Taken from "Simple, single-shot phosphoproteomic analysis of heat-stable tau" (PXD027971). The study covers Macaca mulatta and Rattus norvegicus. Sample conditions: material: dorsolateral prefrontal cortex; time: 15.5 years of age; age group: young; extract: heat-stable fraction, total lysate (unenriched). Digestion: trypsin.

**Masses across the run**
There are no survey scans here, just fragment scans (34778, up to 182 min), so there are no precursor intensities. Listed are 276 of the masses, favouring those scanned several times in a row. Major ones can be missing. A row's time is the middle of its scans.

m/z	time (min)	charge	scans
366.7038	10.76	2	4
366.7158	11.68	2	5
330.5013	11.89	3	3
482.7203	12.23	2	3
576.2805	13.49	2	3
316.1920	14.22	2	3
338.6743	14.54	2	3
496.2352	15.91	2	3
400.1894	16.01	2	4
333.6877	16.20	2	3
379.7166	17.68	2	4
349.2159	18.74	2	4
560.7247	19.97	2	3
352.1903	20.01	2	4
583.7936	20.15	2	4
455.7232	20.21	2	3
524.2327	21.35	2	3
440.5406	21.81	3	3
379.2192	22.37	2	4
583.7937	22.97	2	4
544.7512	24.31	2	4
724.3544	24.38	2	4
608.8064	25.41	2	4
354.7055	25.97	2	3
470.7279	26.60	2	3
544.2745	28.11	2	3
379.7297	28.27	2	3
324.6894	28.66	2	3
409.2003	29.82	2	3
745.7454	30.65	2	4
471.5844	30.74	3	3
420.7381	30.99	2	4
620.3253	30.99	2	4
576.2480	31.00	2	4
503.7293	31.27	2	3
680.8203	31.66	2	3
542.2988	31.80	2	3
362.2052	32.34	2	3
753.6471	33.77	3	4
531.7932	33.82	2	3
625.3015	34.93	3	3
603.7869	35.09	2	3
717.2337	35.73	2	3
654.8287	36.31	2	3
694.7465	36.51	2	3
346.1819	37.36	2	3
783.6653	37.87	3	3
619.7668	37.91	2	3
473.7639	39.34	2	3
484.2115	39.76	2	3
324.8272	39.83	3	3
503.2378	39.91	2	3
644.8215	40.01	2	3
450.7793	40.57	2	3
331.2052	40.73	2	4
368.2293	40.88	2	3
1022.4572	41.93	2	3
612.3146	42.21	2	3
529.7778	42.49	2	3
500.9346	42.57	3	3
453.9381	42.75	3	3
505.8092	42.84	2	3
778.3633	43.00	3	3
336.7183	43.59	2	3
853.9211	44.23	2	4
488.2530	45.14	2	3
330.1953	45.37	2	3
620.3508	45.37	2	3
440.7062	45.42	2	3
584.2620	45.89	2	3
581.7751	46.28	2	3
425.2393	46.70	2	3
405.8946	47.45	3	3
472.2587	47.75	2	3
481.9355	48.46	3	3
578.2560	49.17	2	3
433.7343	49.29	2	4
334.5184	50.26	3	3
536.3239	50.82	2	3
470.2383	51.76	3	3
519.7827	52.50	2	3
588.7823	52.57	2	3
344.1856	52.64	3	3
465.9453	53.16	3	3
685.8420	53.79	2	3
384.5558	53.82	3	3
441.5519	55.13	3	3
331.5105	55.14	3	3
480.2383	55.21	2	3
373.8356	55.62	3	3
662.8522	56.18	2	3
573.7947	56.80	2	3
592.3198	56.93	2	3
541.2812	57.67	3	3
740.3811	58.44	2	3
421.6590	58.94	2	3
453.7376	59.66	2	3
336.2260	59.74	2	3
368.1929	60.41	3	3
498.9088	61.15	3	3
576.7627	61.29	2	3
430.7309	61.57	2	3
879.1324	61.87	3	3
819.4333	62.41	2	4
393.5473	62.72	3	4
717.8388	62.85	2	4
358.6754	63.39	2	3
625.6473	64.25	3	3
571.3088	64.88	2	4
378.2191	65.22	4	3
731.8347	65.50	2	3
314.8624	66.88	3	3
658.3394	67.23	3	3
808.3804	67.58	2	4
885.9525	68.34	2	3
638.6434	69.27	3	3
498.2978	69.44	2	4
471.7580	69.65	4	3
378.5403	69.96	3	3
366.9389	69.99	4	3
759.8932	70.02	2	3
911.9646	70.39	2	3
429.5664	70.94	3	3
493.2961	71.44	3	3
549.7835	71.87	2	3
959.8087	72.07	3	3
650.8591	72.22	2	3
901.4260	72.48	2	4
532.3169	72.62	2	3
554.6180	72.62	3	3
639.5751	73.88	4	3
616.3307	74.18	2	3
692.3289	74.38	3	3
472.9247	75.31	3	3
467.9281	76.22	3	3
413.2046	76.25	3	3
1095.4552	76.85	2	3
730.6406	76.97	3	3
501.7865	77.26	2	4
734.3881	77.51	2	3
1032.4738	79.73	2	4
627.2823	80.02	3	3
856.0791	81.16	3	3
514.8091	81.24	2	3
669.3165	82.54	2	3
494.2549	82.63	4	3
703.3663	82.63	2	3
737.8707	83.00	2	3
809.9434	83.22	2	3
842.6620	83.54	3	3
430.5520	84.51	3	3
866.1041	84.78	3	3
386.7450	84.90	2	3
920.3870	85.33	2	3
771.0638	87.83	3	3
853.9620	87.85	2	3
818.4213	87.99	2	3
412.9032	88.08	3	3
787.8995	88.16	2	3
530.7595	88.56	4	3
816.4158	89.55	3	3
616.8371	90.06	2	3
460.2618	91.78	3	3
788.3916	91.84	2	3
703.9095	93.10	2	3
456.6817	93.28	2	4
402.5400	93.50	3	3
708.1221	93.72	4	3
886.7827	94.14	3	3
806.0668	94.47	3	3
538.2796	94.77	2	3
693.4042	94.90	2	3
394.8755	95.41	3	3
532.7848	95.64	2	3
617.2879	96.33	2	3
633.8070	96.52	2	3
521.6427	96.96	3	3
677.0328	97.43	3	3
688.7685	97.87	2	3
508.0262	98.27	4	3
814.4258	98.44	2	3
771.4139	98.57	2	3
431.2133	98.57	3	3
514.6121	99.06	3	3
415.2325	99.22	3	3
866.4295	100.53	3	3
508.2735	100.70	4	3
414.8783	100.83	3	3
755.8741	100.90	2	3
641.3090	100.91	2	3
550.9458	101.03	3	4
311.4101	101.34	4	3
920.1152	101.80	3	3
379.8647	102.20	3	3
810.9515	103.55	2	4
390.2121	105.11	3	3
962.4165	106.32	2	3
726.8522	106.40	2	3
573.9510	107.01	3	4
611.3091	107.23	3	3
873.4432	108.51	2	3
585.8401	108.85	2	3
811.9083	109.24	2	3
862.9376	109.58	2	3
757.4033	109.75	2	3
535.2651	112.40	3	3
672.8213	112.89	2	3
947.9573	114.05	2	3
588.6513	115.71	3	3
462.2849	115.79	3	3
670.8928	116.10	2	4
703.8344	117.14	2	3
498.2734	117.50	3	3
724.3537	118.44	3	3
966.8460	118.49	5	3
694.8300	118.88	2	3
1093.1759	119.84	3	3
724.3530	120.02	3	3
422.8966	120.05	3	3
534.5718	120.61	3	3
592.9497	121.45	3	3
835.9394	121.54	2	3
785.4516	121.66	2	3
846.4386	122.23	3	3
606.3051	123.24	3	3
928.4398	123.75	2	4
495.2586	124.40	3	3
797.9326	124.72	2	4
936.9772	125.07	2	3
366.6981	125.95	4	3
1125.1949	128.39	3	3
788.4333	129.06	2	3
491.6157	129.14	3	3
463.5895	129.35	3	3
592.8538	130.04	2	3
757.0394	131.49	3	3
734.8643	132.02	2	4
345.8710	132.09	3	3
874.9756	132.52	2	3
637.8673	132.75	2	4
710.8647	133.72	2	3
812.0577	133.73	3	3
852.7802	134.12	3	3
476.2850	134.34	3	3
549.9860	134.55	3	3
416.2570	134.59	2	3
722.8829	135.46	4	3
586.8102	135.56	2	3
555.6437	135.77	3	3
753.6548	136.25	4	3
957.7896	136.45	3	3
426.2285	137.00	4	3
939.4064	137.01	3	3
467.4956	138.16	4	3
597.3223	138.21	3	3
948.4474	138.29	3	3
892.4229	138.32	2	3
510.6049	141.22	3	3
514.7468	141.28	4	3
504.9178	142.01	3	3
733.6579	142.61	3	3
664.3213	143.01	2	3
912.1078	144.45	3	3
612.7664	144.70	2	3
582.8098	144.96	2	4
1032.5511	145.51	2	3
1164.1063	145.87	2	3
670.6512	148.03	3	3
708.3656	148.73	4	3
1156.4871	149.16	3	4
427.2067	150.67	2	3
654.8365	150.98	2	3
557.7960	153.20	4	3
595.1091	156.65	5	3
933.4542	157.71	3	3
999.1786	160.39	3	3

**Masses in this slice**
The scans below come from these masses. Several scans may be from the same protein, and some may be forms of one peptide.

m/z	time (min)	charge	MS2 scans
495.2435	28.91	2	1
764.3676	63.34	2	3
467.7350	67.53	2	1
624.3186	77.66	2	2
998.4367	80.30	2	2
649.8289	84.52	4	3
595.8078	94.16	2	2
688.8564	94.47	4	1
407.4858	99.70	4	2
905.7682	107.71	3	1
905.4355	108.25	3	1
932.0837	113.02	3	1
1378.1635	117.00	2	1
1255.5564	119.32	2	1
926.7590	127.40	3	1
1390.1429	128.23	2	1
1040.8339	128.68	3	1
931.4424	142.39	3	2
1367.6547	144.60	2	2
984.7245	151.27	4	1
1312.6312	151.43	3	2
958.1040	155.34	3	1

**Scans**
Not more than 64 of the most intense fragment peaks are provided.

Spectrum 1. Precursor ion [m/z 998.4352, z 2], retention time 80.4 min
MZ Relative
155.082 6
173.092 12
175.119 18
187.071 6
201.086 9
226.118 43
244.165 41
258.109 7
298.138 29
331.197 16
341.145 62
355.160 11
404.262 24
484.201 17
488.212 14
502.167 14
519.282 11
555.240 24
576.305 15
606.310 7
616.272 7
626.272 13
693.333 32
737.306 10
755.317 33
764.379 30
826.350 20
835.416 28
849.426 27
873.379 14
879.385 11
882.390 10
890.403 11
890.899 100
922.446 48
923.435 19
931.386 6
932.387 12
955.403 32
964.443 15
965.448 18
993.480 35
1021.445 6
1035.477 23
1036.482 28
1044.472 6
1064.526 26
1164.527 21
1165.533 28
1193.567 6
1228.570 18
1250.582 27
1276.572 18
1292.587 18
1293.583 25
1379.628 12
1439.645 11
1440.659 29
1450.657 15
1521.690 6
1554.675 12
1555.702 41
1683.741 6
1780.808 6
Peptide: SEPQDFQEADSWGDTKR (confidence 99%)
Protein: Microtubule associated protein 1A (EGK_17426, G7MX09)
Assignments:
y1+	175.12
y3+	404.26
y4+	519.28
y5+	576.31
y7+	849.43
y15++	890.40
y8+	964.44
y8+ isotope	965.45
y9+	1035.48
y9+ isotope	1036.48
y10+	1164.53
y10+ isotope	1165.53
y11+	1292.59
y11+ isotope	1293.58
y12+	1439.65
y13+	1554.68

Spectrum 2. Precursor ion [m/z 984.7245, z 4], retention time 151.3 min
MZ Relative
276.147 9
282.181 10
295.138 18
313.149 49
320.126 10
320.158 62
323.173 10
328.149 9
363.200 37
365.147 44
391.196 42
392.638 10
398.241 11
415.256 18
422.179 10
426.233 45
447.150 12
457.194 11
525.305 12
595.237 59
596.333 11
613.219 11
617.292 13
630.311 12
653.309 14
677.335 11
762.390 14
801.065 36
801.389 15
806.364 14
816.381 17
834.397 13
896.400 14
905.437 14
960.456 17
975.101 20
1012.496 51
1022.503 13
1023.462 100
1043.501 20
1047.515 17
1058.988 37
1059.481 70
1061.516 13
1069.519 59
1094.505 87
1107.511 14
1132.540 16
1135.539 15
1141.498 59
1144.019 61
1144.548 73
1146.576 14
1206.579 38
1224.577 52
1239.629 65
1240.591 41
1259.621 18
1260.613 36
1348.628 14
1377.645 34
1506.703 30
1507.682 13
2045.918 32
Peptide: VYGAPETELTYPTNIVAAPLAEEEHVSSATSITECDK (confidence 90%)
Protein: Microtubule associated protein 1A (EGK_17426, G7MX09)
Assignments:
internal APL	282.18
internal PTN-H2O	295.14
internal PTN	313.15
b3+	320.16
internal PET	328.15
a4+	363.20
y3+	365.15
b4+	391.20
internal NIVA	398.24
internal PTNI	426.23
internal PETE	457.19
internal PTNIV	525.31
y5+	595.24
b6+	617.29
y8+	896.40
b9+	960.46
y19++	1023.46
b10-H2O+	1043.50
y20++	1058.99
y20++ isotope	1059.48
b10+	1061.52
y21++	1094.51
y22-NH3++	1135.54
y11+	1141.50
y22++	1144.02
b11-H2O+	1206.58
b11+	1224.58
y12+	1240.59
y13+	1377.65
y19+	2045.92

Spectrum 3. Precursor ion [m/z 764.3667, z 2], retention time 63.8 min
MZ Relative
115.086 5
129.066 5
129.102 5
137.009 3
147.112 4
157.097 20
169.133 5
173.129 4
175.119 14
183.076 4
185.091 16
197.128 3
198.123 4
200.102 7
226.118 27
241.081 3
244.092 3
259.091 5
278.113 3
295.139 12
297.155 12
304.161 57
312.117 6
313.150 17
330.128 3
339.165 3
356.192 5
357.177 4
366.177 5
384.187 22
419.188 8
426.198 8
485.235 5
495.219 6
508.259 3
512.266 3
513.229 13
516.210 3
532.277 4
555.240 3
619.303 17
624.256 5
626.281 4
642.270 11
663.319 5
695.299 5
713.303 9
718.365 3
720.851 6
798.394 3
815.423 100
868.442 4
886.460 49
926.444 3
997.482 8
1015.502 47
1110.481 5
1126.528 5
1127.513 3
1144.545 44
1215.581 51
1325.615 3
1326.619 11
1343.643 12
Peptide: SPQAQ(deam)EAPVSIDER (confidence 99%)
Protein: Microtubule associated protein 1A (EGK_17426, G7MX09)
Assignments:
a2+	157.10
internal PV-CO	169.13
y1+	175.12
b2+	185.09
internal PV	197.13
internal PQ-CO	198.12
internal QA	200.10
internal PQ	226.12
internal Q(deam)E-H2O	241.08
internal Q(deam)E	259.09
b3-H2O+	295.14
internal PQA	297.16
y2+	304.16
internal AQ(deam)E-H2O	312.12
b3+	313.15
internal AQ(deam)E	330.13
a4+	356.19
b4-H2O+	366.18
b4+	384.19
y3+	419.19
internal PQAQ(deam)	426.20
a5+	485.24
b5-H2O+	495.22
y9++	508.26
b5+	513.23
internal PQAQ(deam)E	555.24
y5+	619.30
b6-H2O+	624.26
internal PQAQ(deam)EA	626.28
b6+	642.27
y12-H2O++	663.32
b7-H2O+	695.30
b7+	713.30
y6+	718.37
y13++	720.85
y7-NH3+	798.39
y7+	815.42
y8-H2O+	868.44
y8+	886.46
y9+	1015.50
y10-H2O+	1126.53
y10-NH3+	1127.51
y10+	1144.55
y11+	1215.58
y12-NH3+	1326.62
y12+	1343.64

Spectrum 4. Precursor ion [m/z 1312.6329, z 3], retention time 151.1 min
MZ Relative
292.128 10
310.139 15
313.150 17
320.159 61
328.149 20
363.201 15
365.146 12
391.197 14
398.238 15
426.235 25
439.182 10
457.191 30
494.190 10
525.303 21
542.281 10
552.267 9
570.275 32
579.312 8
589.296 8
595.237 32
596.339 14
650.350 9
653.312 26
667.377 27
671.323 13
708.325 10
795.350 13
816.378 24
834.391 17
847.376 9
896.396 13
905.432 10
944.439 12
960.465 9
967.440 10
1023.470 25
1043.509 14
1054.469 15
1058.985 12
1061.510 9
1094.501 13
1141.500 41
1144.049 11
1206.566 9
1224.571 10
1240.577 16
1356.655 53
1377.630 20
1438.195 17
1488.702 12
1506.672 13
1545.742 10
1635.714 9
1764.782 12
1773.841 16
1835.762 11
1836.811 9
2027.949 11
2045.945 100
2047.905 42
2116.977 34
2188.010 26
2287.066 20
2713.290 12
Same neutral mass as scan 2, at another charge and at about the same time. Recurring here: scan 2's y8+, y11+, y12+, y13+, y19+, y19++, y20++ and y21++.
Peptide: VYGAPETELTYPTNIVAAPLAEEEHVSSATSITECDK (confidence 99%)
Protein: Microtubule associated protein 1A (EGK_17426, G7MX09)
Assignments:
internal YGA	292.13
internal PET-H2O	310.14
internal PTN	313.15
b3+	320.16
internal PET	328.15
a4+	363.20
y3+	365.15
b4+	391.20
internal NIVA	398.24
internal PTNI	426.24
internal PETE	457.19
y4+	494.19
internal PTNIV	525.30
internal PETEL	570.28
y5+	595.24
internal PTNIVA	596.34
internal PETELT	671.32
y6+	708.33
y7+	795.35
b8+	847.38
y8+	896.40
b9+	960.47
y9+	967.44
y19++	1023.47
b10-H2O+	1043.51
y10+	1054.47
y20++	1058.99
b10+	1061.51
y21++	1094.50
y11+	1141.50
y22++	1144.05
b11-H2O+	1206.57
b11+	1224.57
y12+	1240.58
y26++	1356.66
y13+	1377.63
y27++	1438.20
y28++	1488.70
y14+	1506.67
y15+	1635.71
y16+	1764.78
y17+	1835.76
y19-H2O+	2027.95
y19+	2045.95
y20+	2116.98
y21+	2188.01
y22+	2287.07

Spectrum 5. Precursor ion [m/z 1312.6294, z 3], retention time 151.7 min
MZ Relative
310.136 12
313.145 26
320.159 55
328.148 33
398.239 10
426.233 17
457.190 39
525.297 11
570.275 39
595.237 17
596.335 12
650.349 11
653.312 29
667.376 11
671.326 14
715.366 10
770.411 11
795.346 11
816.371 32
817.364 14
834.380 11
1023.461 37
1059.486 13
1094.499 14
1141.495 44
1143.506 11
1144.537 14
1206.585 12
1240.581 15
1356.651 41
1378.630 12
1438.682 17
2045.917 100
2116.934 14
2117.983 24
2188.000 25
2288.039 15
The same neutral mass as scan 2, in a different charge state and at about the same time. Recurring here: scan 2's b3+, y5+, y11+, y12+, y19+, y19++ and y21++.
Peptide: VYGAPETELTYPTNIVAAPLAEEEHVSSATSITECDK (confidence 90%)
Protein: Microtubule associated protein 1A (EGK_17426, G7MX09)
Assignments:
internal PET-H2O	310.14
b3+	320.16
internal PET	328.15
internal NIVA	398.24
internal PTNI	426.23
internal PETE	457.19
internal PTNIV	525.30
internal PETEL	570.28
y5+	595.24
internal PTNIVA	596.34
y7+	795.35
y19++	1023.46
y21++	1094.50
y11+	1141.50
b11-H2O+	1206.59
y12+	1240.58
y26++	1356.65
y19+	2045.92
y20+	2116.93
y21+	2188.00

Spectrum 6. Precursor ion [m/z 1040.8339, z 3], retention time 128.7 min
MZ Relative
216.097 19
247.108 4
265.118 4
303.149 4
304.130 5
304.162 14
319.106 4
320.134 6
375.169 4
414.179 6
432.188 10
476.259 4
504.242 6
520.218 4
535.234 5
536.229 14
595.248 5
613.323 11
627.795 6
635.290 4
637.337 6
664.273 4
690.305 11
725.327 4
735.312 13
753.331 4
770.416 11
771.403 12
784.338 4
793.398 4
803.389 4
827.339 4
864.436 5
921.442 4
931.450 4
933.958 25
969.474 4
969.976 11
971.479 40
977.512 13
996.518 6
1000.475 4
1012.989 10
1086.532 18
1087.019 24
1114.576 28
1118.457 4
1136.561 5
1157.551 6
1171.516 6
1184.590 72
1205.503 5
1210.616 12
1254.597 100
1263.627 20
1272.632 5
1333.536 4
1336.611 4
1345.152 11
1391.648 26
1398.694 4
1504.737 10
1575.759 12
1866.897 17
Peptide: LCSQYGTPVFSAPGHALHPGEPALGEAEER (confidence 99%)
Protein: Microtubule associated protein 1A (EGK_17426, G7MX09)
Assignments:
internal SQ	216.10
b3+	304.13
y2+	304.16
internal CSQ	319.11
b4-H2O+	414.18
b4+	432.19
internal PGHAL	476.26
y4+	504.24
b5+	595.25
internal PGHALH	613.32
y12++	627.80
y6+	690.31
a7+	725.33
b7-H2O+	735.31
b7+	753.33
y7+	803.39
b9-H2O+	931.45
b18++	933.96
y19++	969.47
y9+	971.48
y20++	1012.99
y21++	1086.53
y11+	1157.55
y23++	1184.59
b12+	1254.60
y25++	1263.63
y26++	1345.15
y13+	1391.65
y14+	1504.74
y15+	1575.76
b18+	1866.90

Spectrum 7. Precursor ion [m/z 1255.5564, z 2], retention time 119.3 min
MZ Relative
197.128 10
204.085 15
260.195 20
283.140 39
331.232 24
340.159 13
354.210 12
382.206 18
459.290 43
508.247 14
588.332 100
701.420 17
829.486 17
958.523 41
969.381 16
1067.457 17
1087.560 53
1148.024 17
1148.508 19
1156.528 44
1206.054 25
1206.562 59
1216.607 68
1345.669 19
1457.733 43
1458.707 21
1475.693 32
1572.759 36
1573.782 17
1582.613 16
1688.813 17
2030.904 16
Peptide: VPGQGS(ph)SEDDLQEEEQIEQAIK via the M+1 peak (confidence 90%)
Protein: Secretogranin-2 (SCG2, F6ZTY9)
Assignments:
b2+	197.13
y2+	260.20
internal PGQ	283.14
y3+	331.23
internal PGQG	340.16
a4+	354.21
b4+	382.21
y4+	459.29
b6-H3PO4+	508.25
y5+	588.33
y6+	701.42
y7+	829.49
y8+	958.52
b11-H3PO4+	1067.46
y9+	1087.56
y21-H3PO4++	1156.53
precursor-H3PO4++	1206.05
precursor-H3PO4++ isotope	1206.56
y10+	1216.61
y12+	1457.73
y13+	1572.76

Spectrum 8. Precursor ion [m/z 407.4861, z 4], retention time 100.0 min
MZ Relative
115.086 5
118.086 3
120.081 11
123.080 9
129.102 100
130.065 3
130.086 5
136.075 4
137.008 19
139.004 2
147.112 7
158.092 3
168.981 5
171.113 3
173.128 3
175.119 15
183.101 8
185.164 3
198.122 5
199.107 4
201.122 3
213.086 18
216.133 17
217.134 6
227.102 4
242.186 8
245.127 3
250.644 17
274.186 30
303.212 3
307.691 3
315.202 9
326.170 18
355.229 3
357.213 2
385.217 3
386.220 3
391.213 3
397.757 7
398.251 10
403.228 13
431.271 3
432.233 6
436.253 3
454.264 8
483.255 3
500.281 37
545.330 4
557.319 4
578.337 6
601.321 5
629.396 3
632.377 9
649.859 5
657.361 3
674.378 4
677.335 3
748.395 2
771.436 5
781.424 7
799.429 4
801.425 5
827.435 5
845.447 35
Peptide: LSKPDLKPFTPEVR (confidence 50%) or ISKPDLKPFTPEVR (confidence 50%)
Protein: Microtubule associated protein 1A (EGK_17426, G7MX09)
Assignments under the best match:
imm(F)	120.08
y1-NH3+	158.09
a2+	173.13
y1+	175.12
b2+	201.12
y4++	250.64
y2+	274.19
internal PDL	326.17
internal DLK	357.21
y3-H2O+	385.22
y3+	403.23
internal KPDL	454.26
y4-NH3+	483.26
y4+	500.28
y11++	649.86
y6+	748.40
y7-H2O+	827.44
y7+	845.45

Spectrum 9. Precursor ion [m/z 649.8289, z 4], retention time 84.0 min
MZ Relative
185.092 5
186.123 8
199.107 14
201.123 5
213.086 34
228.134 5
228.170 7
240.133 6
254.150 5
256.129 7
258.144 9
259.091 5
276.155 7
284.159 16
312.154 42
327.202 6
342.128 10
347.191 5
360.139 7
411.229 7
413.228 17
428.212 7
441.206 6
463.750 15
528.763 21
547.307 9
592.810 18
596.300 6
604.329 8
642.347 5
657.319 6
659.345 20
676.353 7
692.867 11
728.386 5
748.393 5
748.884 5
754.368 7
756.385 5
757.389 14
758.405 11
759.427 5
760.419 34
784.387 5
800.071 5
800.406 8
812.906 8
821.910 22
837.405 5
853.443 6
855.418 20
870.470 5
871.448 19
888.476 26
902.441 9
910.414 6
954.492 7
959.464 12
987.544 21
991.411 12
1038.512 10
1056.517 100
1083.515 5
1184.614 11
Peptide: TPGVGKEDAVEETVKPGPEEGTLEK (confidence 99%)
Protein: Microtubule associated protein 1A (EGK_17426, G7MX09)
Assignments:
internal GK	186.12
b2+	199.11
internal TV	201.12
a3+	228.13
internal VK	228.17
internal PGV	254.15
b3+	256.13
y2-H2O+	258.14
internal EE	259.09
y2+	276.16
internal EET-H2O	342.13
internal EET	360.14
b9++	428.21
y10++	528.76
y5+	547.31
y11++	592.81
y12++	642.35
b13++	657.32
y6+	676.35
y13++	692.87
y14-NH3++	748.88
a8+	756.39
y14++	757.39
b8+	784.39
y23+++	800.07
y23+++ isotope	800.41
y15-H2O++	812.91
y15++	821.91
b9-H2O+	837.41
b9+	855.42
y16++	871.45
y8+	902.44
b10+	954.49
y9+	959.46
y10-H2O+	1038.51
y10+	1056.52
y11+	1184.61

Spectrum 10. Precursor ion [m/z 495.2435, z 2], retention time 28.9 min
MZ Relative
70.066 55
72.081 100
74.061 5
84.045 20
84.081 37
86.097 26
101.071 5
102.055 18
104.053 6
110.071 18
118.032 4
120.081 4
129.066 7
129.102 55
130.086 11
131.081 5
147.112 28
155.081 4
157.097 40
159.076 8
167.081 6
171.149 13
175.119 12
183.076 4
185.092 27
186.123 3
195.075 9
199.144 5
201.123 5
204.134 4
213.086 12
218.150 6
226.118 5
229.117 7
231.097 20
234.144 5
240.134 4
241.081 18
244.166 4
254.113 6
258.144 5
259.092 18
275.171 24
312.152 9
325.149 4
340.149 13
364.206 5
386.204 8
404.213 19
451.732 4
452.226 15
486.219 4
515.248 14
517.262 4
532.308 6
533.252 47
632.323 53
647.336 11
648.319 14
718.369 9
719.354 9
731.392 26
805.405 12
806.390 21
Peptide: EEVVEEGAK (confidence 99%)
Protein: Microtubule associated protein 1A (EGK_17426, G7MX09)
Assignments:
imm(V)	72.08
imm(E-H2O)	84.05
imm(K-NH3)	84.08
internal GA-CO	101.07
a1+	102.06
internal GA	129.07
y1-H2O+	129.10
y1-NH3+	130.09
y1+	147.11
internal VV-CO	171.15
internal VV	199.14
y2-NH3+	201.12
y2+	218.15
internal EV	229.12
a2+	231.10
b2-H2O+	241.08
y3-NH3+	258.14
b2+	259.09
y3+	275.17
b3-H2O+	340.15
y4-H2O+	386.20
y4+	404.21
y5-H2O+	515.25
y5+	533.25
y6+	632.32
y7+	731.39

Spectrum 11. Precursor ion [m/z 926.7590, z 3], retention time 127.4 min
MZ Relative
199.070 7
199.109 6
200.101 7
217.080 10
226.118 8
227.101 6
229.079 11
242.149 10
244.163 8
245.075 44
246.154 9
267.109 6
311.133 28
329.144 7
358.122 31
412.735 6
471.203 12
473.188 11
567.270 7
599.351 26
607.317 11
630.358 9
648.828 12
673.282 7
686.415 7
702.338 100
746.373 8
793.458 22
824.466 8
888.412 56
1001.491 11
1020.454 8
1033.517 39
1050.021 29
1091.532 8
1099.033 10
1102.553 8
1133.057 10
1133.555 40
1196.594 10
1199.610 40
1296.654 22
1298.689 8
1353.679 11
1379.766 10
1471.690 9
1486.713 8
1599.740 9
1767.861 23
Peptide: EAQSPS(ph)PPHPVSMGPPTLWPETEAR (confidence 85%) or EAQS(ph)PSPPHPVSMGPPTLWPETEAR (confidence 15%)
Protein: a variant or close relative of Microtubule associated protein 1A (EGK_17426, G7MX09)
Assignments under the best match:
internal PT	199.11
internal AQ	200.10
internal PE	227.10
y2+	246.15
b3-H2O+	311.13
b3+	329.14
y11++	648.83
y6+	702.34
y7+	888.41
y8+	1001.49
y19++	1050.02
y9+	1102.55
y21-H3PO4++	1133.06
y10+	1199.61
y11+	1296.65
y12+	1353.68
y16+	1767.86

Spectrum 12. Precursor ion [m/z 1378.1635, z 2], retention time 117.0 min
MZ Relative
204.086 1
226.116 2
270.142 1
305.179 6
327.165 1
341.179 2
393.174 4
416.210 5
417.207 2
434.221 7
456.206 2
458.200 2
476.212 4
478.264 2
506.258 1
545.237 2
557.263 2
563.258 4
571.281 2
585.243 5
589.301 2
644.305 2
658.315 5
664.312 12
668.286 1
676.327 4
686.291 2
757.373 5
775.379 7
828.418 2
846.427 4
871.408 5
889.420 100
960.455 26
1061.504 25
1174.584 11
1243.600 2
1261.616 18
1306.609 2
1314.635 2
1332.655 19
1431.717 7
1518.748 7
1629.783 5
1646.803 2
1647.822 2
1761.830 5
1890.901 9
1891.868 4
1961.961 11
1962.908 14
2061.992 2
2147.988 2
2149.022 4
Peptide: LSSFATSVAEDQ(deam)SVASLTAPQTEETGK (confidence 50%) or LSSFATSVAEDQSVASLTAPQTEETGK via the M+1 peak (confidence 15%)
Protein: Microtubule associated protein 1A (EGK_17426, G7MX09), if the peptide is right
Assignments under the best match:
internal PQ	226.12
b3-H2O+	270.14
y3+	305.18
internal PQT	327.17
internal SSFA	393.17
y4-H2O+	416.21
b4-H2O+	417.21
y4+	434.22
internal PQTE	456.21
a5+	478.26
b5+	506.26
y5+	563.26
internal PQTEE	585.24
b6-H2O+	589.30
y13-NH3++	658.32
y6+	664.31
b7-H2O+	676.33
internal PQTEET	686.29
b9-H2O+	846.43
y8-H2O+	871.41
y8+	889.42
y9+	960.46
y10+	1061.50
y11+	1174.58
y12-H2O+	1243.60
y12+	1261.62
y13-H2O+	1314.64
y13+	1332.66
y14+	1431.72
y15+	1518.75
y16-H2O+	1629.78
y18+	1891.87
y19+	1962.91
y20+	2061.99
y21+	2149.02

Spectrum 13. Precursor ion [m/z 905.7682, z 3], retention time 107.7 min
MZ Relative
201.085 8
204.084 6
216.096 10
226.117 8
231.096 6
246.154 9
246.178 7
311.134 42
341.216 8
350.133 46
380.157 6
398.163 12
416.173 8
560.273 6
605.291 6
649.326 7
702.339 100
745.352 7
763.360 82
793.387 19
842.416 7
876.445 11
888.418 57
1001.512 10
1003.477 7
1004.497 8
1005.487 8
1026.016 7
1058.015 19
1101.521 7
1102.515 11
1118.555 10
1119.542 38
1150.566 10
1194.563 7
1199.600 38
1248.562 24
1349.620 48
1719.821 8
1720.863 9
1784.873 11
Peptide: EAQSPSPPHPVSM(ox)GPPTLWPETEAR via the M+1 peak (confidence 60%) or EAQSPSPPHPVSMGP(ox)PTLWPETEAR via the M+1 peak (confidence 10%) or EAQSPSPPHP(ox)VSMGPPTLWPETEAR via the M+1 peak (confidence 5%) or EAQSPSP(ox)PHPVSMGPPTLWPETEAR via the M+1 peak (confidence 5%)
Protein: a variant or close relative of Microtubule associated protein 1A (EGK_17426, G7MX09), if the peptide is right
Assignments under the best match:
b2+	201.09
internal QS	216.10
internal ET	231.10
y2+	246.15
b3-H2O+	311.13
b4-H2O+	398.16
b4+	416.17
y5+	605.29
y6+	702.34
y7+	888.42
y8+	1001.51
y19-CH4SO++	1026.02
y19++	1058.02
y20++	1101.52
y10+	1199.60

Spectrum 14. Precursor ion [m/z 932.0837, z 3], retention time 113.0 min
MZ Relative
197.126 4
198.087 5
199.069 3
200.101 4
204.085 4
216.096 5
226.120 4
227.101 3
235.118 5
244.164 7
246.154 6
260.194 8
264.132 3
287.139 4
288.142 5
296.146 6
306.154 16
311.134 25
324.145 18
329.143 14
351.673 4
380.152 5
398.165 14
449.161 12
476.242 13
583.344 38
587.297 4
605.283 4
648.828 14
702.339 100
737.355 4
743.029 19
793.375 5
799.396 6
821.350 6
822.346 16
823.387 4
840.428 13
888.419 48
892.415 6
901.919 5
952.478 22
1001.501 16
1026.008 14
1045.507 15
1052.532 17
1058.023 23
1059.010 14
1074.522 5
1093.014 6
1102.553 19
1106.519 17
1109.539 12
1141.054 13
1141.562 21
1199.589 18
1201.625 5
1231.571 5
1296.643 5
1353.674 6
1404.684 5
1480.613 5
Relative to scan 11, this peptide measures about 15.97 Da heavier. Shared peaks include scan 11's y6+, y7+, y8+, y9+, y10+, y11+, y11++ and y12+. Moved by the same mass, divided by the ion's charge: scan 11's y19++ to 1058.02.
Peptide: EAQSPS(ph)PPHPVSM(ox)GPPTLWPETEAR (confidence 75%) or EAQS(ph)PSPPHPVSM(ox)GPPTLWPETEAR (confidence 10%)
Protein: a variant or close relative of Microtubule associated protein 1A (EGK_17426, G7MX09)
Assignments under the best match:
internal PV	197.13
internal QS-H2O	198.09
internal AQ	200.10
internal QS	216.10
internal PE	227.10
internal PH	235.12
y2+	246.15
b3-H2O+	311.13
b3+	329.14
y6++	351.67
b4-H2O+	398.17
y4+	476.24
y5+	605.28
y11++	648.83
y6+	702.34
y7+	888.42
y8+	1001.50
y19-CH4SO++	1026.01
y19++	1058.02
y9+	1102.55
b11-H3PO4+	1109.54
y21-H3PO4++	1141.05
y21-H3PO4++ isotope	1141.56
y10+	1199.59
y11+	1296.64
y12+	1353.67

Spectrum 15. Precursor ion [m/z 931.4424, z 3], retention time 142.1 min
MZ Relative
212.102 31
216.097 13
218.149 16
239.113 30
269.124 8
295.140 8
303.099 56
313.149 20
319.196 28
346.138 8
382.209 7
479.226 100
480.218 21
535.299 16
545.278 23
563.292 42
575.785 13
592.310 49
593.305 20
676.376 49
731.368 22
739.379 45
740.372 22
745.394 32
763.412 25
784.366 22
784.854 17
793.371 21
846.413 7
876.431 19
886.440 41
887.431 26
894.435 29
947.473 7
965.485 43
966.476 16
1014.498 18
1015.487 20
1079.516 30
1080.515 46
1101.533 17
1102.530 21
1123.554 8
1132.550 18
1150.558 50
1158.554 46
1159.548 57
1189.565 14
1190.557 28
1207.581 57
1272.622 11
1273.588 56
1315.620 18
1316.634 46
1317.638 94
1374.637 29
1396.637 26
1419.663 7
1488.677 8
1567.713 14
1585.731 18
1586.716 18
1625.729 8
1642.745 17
Peptide: HTGPGILSMANAGPNTN(deam)GSQFFIC(cam)TAK (confidence 90%) or HTGPGILSMANAGPNTNGSQ(deam)FFIC(cam)TAK (confidence 5%)
Protein: Peptidyl-prolyl cis-trans isomerase A (PPIA, P62940)
Assignments under the best match:
internal PN	212.10
internal NT	216.10
y2+	218.15
b2+	239.11
internal GPN	269.12
internal PNT-H2O	295.14
internal PNT	313.15
y3+	319.20
b8++	382.21
y4+	479.23
a6+	535.30
b6-H2O+	545.28
b6+	563.29
b12++	575.79
y5+	592.31
b7+	676.38
y6+	739.38
b8-H2O+	745.39
b8+	763.41
y14-H2O++	784.37
y14-NH3++	784.85
y14++	793.37
b9-H2O+	876.43
y7+	886.44
b9+	894.44
b10-H2O+	947.47
b10+	965.49
y8+	1014.50
b11+	1079.52
y9+	1101.53
y9+ isotope	1102.53
b12-H2O+	1132.55
b12+	1150.56
y10+	1158.55
y10+ isotope	1159.55
b13-H2O+	1189.57
b13-NH3+	1190.56
b13+	1207.58
y11+	1273.59
y12+	1374.64
y13+	1488.68
y14-H2O+	1567.71
y14+	1585.73
y15-NH3+	1625.73
y15+	1642.75

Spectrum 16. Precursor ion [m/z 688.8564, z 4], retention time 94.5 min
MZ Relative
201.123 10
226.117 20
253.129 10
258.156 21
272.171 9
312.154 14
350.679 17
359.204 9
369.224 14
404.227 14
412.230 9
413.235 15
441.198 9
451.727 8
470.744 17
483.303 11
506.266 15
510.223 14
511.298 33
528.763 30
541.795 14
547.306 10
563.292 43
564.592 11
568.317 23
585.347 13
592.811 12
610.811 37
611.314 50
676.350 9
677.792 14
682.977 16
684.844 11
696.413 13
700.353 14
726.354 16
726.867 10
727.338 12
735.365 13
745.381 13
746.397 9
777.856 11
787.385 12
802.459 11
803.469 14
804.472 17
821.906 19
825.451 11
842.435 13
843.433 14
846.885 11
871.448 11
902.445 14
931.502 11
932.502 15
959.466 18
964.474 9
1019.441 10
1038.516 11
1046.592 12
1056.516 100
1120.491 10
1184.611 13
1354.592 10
Compared with scan 9, this peptide measures about 156.11 Da heavier. The peaks in common include scan 9's y8+, y9+, y10+, y10++, y11+, y11++, y15++ and y16++. Shifted by that mass, divided by the ion's charge: that scan's b3+ to 412.23 (b4+ here), b9++ to 506.27 (b10++ here), b13++ to 735.37 (b14++ here).
Peptide: RTPGVGKEDAVEETVKPGPEEGTLEK (confidence 99%)
Protein: Microtubule associated protein 1A (EGK_17426, G7MX09)
Assignments:
internal TV	201.12
b2+	258.16
b8-H2O++	404.23
b4+	412.23
b8++	413.24
y8++	451.73
b9++	470.74
a5+	483.30
b10++	506.27
b5+	511.30
y10++	528.76
y5+	547.31
b6+	568.32
y11++	592.81
b12-H2O++	611.31
y6+	676.35
b13++	684.84
b7+	696.41
b14-H2O++	726.35
b14++	735.37
y7-H2O+	787.39
y15++	821.91
b8+	825.45
y16++	871.45
y8+	902.45
y9+	959.47
y18++	964.47
y10-H2O+	1038.52
y10+	1056.52
y11+	1184.61

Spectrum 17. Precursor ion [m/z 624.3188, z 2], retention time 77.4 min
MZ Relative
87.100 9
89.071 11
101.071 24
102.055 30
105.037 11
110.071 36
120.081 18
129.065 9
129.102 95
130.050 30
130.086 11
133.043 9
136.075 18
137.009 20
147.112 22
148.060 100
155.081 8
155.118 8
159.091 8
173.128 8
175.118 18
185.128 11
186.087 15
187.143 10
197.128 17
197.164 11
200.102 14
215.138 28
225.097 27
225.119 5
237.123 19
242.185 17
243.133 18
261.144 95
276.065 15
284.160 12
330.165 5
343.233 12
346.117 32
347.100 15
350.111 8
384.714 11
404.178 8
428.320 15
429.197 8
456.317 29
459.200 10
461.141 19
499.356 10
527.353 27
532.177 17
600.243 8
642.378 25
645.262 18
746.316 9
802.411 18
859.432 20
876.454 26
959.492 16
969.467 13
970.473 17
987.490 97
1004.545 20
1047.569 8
Peptide: KITIADC(cam)GQLE (confidence 99%)
Protein: Peptidyl-prolyl cis-trans isomerase A (PPIA, P62940)
Assignments:
imm(Q)	101.07
imm(E)	102.06
y1-H2O+	130.05
imm(C(cam))	133.04
y1+	148.06
b2+	242.19
y2-H2O+	243.13
y2+	261.14
b3+	343.23
internal C(cam)GQ	346.12
internal ADC(cam)	347.10
a4+	428.32
y4-NH3+	429.20
b4+	456.32
internal C(cam)GQL	459.20
internal DC(cam)GQ	461.14
a5+	499.36
b5+	527.35
b6+	642.38
b7+	802.41
b8+	859.43
a9+	959.49
b9+	987.49

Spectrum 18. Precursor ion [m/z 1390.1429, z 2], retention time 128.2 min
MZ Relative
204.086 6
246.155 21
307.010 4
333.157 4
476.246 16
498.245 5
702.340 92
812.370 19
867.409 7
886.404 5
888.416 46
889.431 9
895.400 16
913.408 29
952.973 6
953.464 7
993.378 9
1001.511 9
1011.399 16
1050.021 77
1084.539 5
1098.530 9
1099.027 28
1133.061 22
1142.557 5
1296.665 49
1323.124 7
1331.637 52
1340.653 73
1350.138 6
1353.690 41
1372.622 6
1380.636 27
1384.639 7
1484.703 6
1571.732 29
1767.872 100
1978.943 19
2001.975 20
Peptide: EAQSPS(ph)PPHPVSMGPPTLWPETEAR via the M+1 peak (confidence 90%)
Protein: a variant or close relative of Microtubule associated protein 1A (EGK_17426, G7MX09)
Assignments:
y2+	246.16
y4+	476.25
y6+	702.34
y7+	888.42
b9-H3PO4+	913.41
y17++	952.97
b9-H2O+	993.38
y8+	1001.51
b9+	1011.40
y19++	1050.02
y9-H2O+	1084.54
y21-H3PO4++	1133.06
y11+	1296.67
precursor-H3PO4++	1340.65
y12+	1353.69
precursor-H2O++	1380.64
b14-H3PO4+	1384.64
y13+	1484.70
y14+	1571.73
y16+	1767.87
b19-H3PO4+	1978.94
y18+	2001.98

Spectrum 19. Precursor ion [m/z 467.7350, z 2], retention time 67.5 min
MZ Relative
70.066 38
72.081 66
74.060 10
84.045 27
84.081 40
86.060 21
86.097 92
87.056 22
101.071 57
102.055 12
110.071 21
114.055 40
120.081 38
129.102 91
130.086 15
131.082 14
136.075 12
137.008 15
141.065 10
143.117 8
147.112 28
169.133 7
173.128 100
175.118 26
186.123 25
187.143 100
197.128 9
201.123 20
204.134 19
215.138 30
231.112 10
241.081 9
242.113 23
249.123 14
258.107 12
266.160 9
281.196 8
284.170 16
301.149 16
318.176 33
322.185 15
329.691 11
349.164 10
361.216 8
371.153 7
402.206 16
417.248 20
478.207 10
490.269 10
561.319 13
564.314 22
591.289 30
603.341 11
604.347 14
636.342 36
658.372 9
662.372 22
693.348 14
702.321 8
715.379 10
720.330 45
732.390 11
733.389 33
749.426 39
Peptide: (ac)-AQEFVNGK (confidence 99%)
Protein: Glutaredoxin-1 (GLRX, F7GJV9)
Assignments:
imm(V)	72.08
imm(E-H2O)	84.05
imm(K-NH3)	84.08
a1+	86.06
imm(N)	87.06
imm(Q)	101.07
imm(E)	102.06
b1+	114.06
imm(F)	120.08
y1-H2O+	129.10
y1-NH3+	130.09
y1+	147.11
y2-H2O+	186.12
y2+	204.13
b2+	242.11
y3-NH3+	301.15
y3+	318.18
b3+	371.15
y7-H2O++	402.21
y4+	417.25
y5+	564.31
y6+	693.35

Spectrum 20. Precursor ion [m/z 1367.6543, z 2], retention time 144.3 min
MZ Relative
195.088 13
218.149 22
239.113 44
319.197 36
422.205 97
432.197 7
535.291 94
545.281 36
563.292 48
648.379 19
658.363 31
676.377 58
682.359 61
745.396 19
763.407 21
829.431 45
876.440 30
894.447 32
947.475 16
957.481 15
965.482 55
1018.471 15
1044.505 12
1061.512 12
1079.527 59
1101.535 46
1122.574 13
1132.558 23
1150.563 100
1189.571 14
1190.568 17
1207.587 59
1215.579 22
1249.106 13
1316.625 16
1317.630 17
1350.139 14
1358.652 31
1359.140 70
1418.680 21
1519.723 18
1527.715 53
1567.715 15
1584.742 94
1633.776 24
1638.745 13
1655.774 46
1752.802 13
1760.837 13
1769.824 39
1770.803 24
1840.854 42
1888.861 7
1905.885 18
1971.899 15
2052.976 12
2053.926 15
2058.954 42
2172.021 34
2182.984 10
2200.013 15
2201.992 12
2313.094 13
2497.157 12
Compared with scan 15, this peptide measures about 58.01 Da lighter. Recurring here: that scan's b8+, b9+, b10+, b11+, b12+, b13+, y2+ and y3+. Moved by the same mass: scan 15's y11+ to 1215.58, y12+ to 1316.63, y14+ to 1527.72, y15+ to 1584.74.
Peptide: HTGPGILSMANAGPNTNGSQFFICTAK (confidence 99%)
Protein: Peptidyl-prolyl cis-trans isomerase A (PPIA, P62940)
Assignments:
y2+	218.15
b2+	239.11
y3+	319.20
y4+	422.21
b5-H2O+	432.20
y5+	535.29
b6-H2O+	545.28
b6+	563.29
a7+	648.38
b7-H2O+	658.36
b7+	676.38
y6+	682.36
b8-H2O+	745.40
b8+	763.41
y7+	829.43
b9-H2O+	876.44
b9+	894.45
b10-H2O+	947.48
y8+	957.48
b10+	965.48
b21-NH3++	1018.47
y9+	1044.51
b11-H2O+	1061.51
b11+	1079.53
y10+	1101.54
a12+	1122.57
b12-H2O+	1132.56
b12+	1150.56
b13-H2O+	1189.57
b13-NH3+	1190.57
b13+	1207.59
y11+	1215.58
y12+	1316.63
y12+ isotope	1317.63
precursor-H2O++	1358.65
precursor-NH3++	1359.14
b15+	1418.68
b16+	1519.72
y14+	1527.72
y15-NH3+	1567.72
y15+	1584.74
b17+	1633.78
y16-NH3+	1638.75
y16+	1655.77
y17-NH3+	1752.80
y17+	1769.82
y18+	1840.85
b20-NH3+	1888.86
b20+	1905.89
y19+	1971.90
y20+	2058.95
y21+	2172.02
b22-NH3+	2182.98
b22+	2200.01
b23+	2313.09

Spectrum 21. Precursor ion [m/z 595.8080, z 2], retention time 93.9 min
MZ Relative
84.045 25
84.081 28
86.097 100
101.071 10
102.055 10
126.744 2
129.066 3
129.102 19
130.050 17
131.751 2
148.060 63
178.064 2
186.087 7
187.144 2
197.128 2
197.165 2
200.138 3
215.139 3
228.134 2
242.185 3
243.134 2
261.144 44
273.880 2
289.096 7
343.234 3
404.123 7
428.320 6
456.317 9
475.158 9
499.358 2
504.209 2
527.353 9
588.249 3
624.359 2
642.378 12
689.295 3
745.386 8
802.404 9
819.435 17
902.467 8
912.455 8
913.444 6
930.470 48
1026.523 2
Against scan 17, this peptide measures about 57.02 Da lighter. The peaks in common include scan 17's b2+, b3+, b4+, b5+, b6+, y1+ and y2+. Shifted by that mass: that scan's b7+ to 745.39, b8+ to 802.40, b9+ to 930.47.
Peptide: KITIADCGQLE (confidence 99%)
Protein: Peptidyl-prolyl cis-trans isomerase A (PPIA, P62940)
Assignments:
imm(E-H2O)	84.05
imm(K-NH3)	84.08
imm(L/I)	86.10
imm(Q)	101.07
imm(E)	102.06
y1-H2O+	130.05
y1+	148.06
internal GQ	186.09
internal IT-CO	187.14
internal IT-H2O	197.13
internal IT	215.14
b2+	242.19
y2-H2O+	243.13
y2+	261.14
internal CGQ	289.10
b3+	343.23
internal DCGQ	404.12
a4+	428.32
b4+	456.32
a5+	499.36
b5+	527.35
b6+	642.38
b7+	745.39
b8+	802.40
a9+	902.47
b9-H2O+	912.46
b9-NH3+	913.44
b9+	930.47
b10-NH3+	1026.52

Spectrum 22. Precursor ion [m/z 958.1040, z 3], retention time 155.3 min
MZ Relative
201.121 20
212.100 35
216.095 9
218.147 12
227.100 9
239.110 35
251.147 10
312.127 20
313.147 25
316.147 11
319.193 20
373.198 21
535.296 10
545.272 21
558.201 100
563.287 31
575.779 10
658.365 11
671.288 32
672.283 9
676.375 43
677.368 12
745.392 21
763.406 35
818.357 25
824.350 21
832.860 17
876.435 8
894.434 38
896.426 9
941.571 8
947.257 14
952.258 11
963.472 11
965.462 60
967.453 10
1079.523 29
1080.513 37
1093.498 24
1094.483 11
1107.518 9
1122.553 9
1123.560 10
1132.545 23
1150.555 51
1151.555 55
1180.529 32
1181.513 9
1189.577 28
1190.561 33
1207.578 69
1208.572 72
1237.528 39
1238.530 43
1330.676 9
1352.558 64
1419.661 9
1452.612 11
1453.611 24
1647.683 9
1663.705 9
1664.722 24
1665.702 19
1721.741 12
Peptide: HTGPGILSMANAGPNTNGS(ph)QFFIC(cam)TAK via the M+1 peak (confidence 85%) or HTGPGILSMANAGPNTNGSQFFIC(cam)T(ph)AK via the M+1 peak (confidence 15%)
Protein: Peptidyl-prolyl cis-trans isomerase A (PPIA, P62940)
Assignments under the best match:
y2-NH3+	201.12
internal PN	212.10
internal NT	216.10
y2+	218.15
b2+	239.11
internal PNT	313.15
y3+	319.19
b8-H2O++	373.20
a6+	535.30
b6-H2O+	545.27
b6+	563.29
b12++	575.78
b7-H2O+	658.37
b7+	676.38
b8-H2O+	745.39
b8+	763.41
y14-NH3++	824.35
y14++	832.86
b9-H2O+	876.44
b9+	894.43
b10+	965.46
b11+	1079.52
b12-H2O+	1132.55
b12+	1150.56
b12+ isotope	1151.56
y9+	1181.51
b13-H2O+	1189.58
b13-NH3+	1190.56
b13+	1207.58
b13+ isotope	1208.57
y10+	1238.53
y11+	1352.56
y12+	1453.61
y14-NH3+	1647.68
y14+	1664.72
y15+	1721.74

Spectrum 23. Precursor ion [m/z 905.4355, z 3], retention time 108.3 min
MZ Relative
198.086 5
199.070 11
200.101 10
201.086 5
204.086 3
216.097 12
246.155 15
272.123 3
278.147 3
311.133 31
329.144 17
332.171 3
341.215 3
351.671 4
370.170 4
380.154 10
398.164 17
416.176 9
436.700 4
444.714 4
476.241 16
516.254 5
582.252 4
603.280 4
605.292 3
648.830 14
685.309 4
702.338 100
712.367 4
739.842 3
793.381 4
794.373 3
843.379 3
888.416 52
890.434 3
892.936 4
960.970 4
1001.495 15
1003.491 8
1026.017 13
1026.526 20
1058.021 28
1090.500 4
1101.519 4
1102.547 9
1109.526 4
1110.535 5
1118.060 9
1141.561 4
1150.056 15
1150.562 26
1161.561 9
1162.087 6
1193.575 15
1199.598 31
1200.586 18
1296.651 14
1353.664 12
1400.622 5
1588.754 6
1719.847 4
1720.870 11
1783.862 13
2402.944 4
Against scan 11, this peptide measures about 63.97 Da lighter. Recurring here: that scan's y6+, y7+, y8+, y9+, y10+, y11+, y11++ and y12+.
Peptide: EAQSPSPPHPVSM(ox)GPPTLWPETEAR (confidence 99%)
Protein: a variant or close relative of Microtubule associated protein 1A (EGK_17426, G7MX09)
Assignments:
internal QS-H2O	198.09
internal AQ	200.10
b2+	201.09
internal QS	216.10
y2+	246.16
internal SPS	272.12
b3-H2O+	311.13
b3+	329.14
internal PPH	332.17
y6++	351.67
b4-H2O+	398.16
b4+	416.18
y7++	444.71
y4+	476.24
internal PSPPH	516.25
b6-H2O+	582.25
y5+	605.29
y11++	648.83
y6-NH3+	685.31
y6+	702.34
b8+	794.37
y7+	888.42
y17++	960.97
y8+	1001.50
y19-CH4SO++	1026.02
y19-CH4SO++ isotope	1026.53
y19++	1058.02
y20++	1101.52
y9+	1102.55
b11-H2O+	1109.53
b11-H2O+ isotope	1110.54
y21-CH4SO++	1118.06
y21++	1150.06
y21++ isotope	1150.56
y22++	1193.58
y10+	1199.60
y11+	1296.65
y12+	1353.66
b14-H2O+	1400.62
y16+	1783.86

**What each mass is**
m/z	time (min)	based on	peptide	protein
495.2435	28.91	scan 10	EEVVEEGAK	Microtubule associated protein 1A (G7MX09)
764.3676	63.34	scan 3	SPQAQ(deam)EAPVSIDER	Microtubule associated protein 1A (G7MX09)
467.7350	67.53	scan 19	(ac)-AQEFVNGK	GLRX
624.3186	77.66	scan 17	KITIADC(cam)GQLE	PPIA
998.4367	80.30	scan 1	SEPQDFQEADSWGDTKR	Microtubule associated protein 1A (G7MX09)
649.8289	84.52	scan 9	TPGVGKEDAVEETVKPGPEEGTLEK	Microtubule associated protein 1A (G7MX09)
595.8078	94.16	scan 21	KITIADCGQLE	PPIA
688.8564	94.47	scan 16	RTPGVGKEDAVEETVKPGPEEGTLEK	Microtubule associated protein 1A (G7MX09)
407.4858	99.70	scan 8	LSKPDLKPFTPEVR (I or L uncertain)	Microtubule associated protein 1A (G7MX09)
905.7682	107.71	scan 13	EAQSPSPPHPVSM(ox)GPPTLWPETEAR via the M+1 peak (uncertain)	a variant or close relative of Microtubule associated protein 1A (G7MX09), if the peptide is right
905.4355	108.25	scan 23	EAQSPSPPHPVSM(ox)GPPTLWPETEAR	a variant or close relative of Microtubule associated protein 1A (G7MX09)
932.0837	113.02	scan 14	EAQSPS(ph)PPHPVSM(ox)GPPTLWPETEAR (site uncertain)	a variant or close relative of Microtubule associated protein 1A (G7MX09)
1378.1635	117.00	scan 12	LSSFATSVAEDQ(deam)SVASLTAPQTEETGK (uncertain)	Microtubule associated protein 1A (G7MX09), if the peptide is right
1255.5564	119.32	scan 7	VPGQGS(ph)SEDDLQEEEQIEQAIK via the M+1 peak	SCG2
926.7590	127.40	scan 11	EAQSPS(ph)PPHPVSMGPPTLWPETEAR (site uncertain)	a variant or close relative of Microtubule associated protein 1A (G7MX09)
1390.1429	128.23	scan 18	EAQSPS(ph)PPHPVSMGPPTLWPETEAR via the M+1 peak	a variant or close relative of Microtubule associated protein 1A (G7MX09)
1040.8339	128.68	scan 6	LCSQYGTPVFSAPGHALHPGEPALGEAEER	Microtubule associated protein 1A (G7MX09)
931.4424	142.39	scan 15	HTGPGILSMANAGPNTN(deam)GSQFFIC(cam)TAK (site uncertain)	PPIA
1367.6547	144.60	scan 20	HTGPGILSMANAGPNTNGSQFFICTAK	PPIA
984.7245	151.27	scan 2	VYGAPETELTYPTNIVAAPLAEEEHVSSATSITECDK	Microtubule associated protein 1A (G7MX09)
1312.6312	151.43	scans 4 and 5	VYGAPETELTYPTNIVAAPLAEEEHVSSATSITECDK	Microtubule associated protein 1A (G7MX09)
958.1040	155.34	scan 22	HTGPGILSMANAGPNTNGS(ph)QFFIC(cam)TAK via the M+1 peak (site uncertain)	PPIA

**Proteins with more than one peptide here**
- Scans 1, 2, 3, 4, 5, 6, 8, 9, 10, 11, 14, 16, 18 and 23: 9 peptides of Microtubule associated protein 1A (EGK_17426, G7MX09) or of its close relatives. Scans 12 and 13 may belong here too.
- Scans 15, 17, 20, 21 and 22: 2 peptides of Peptidyl-prolyl cis-trans isomerase A (PPIA, P62940). These scans cover residues 92-118 and 155-165 of its 165 residues.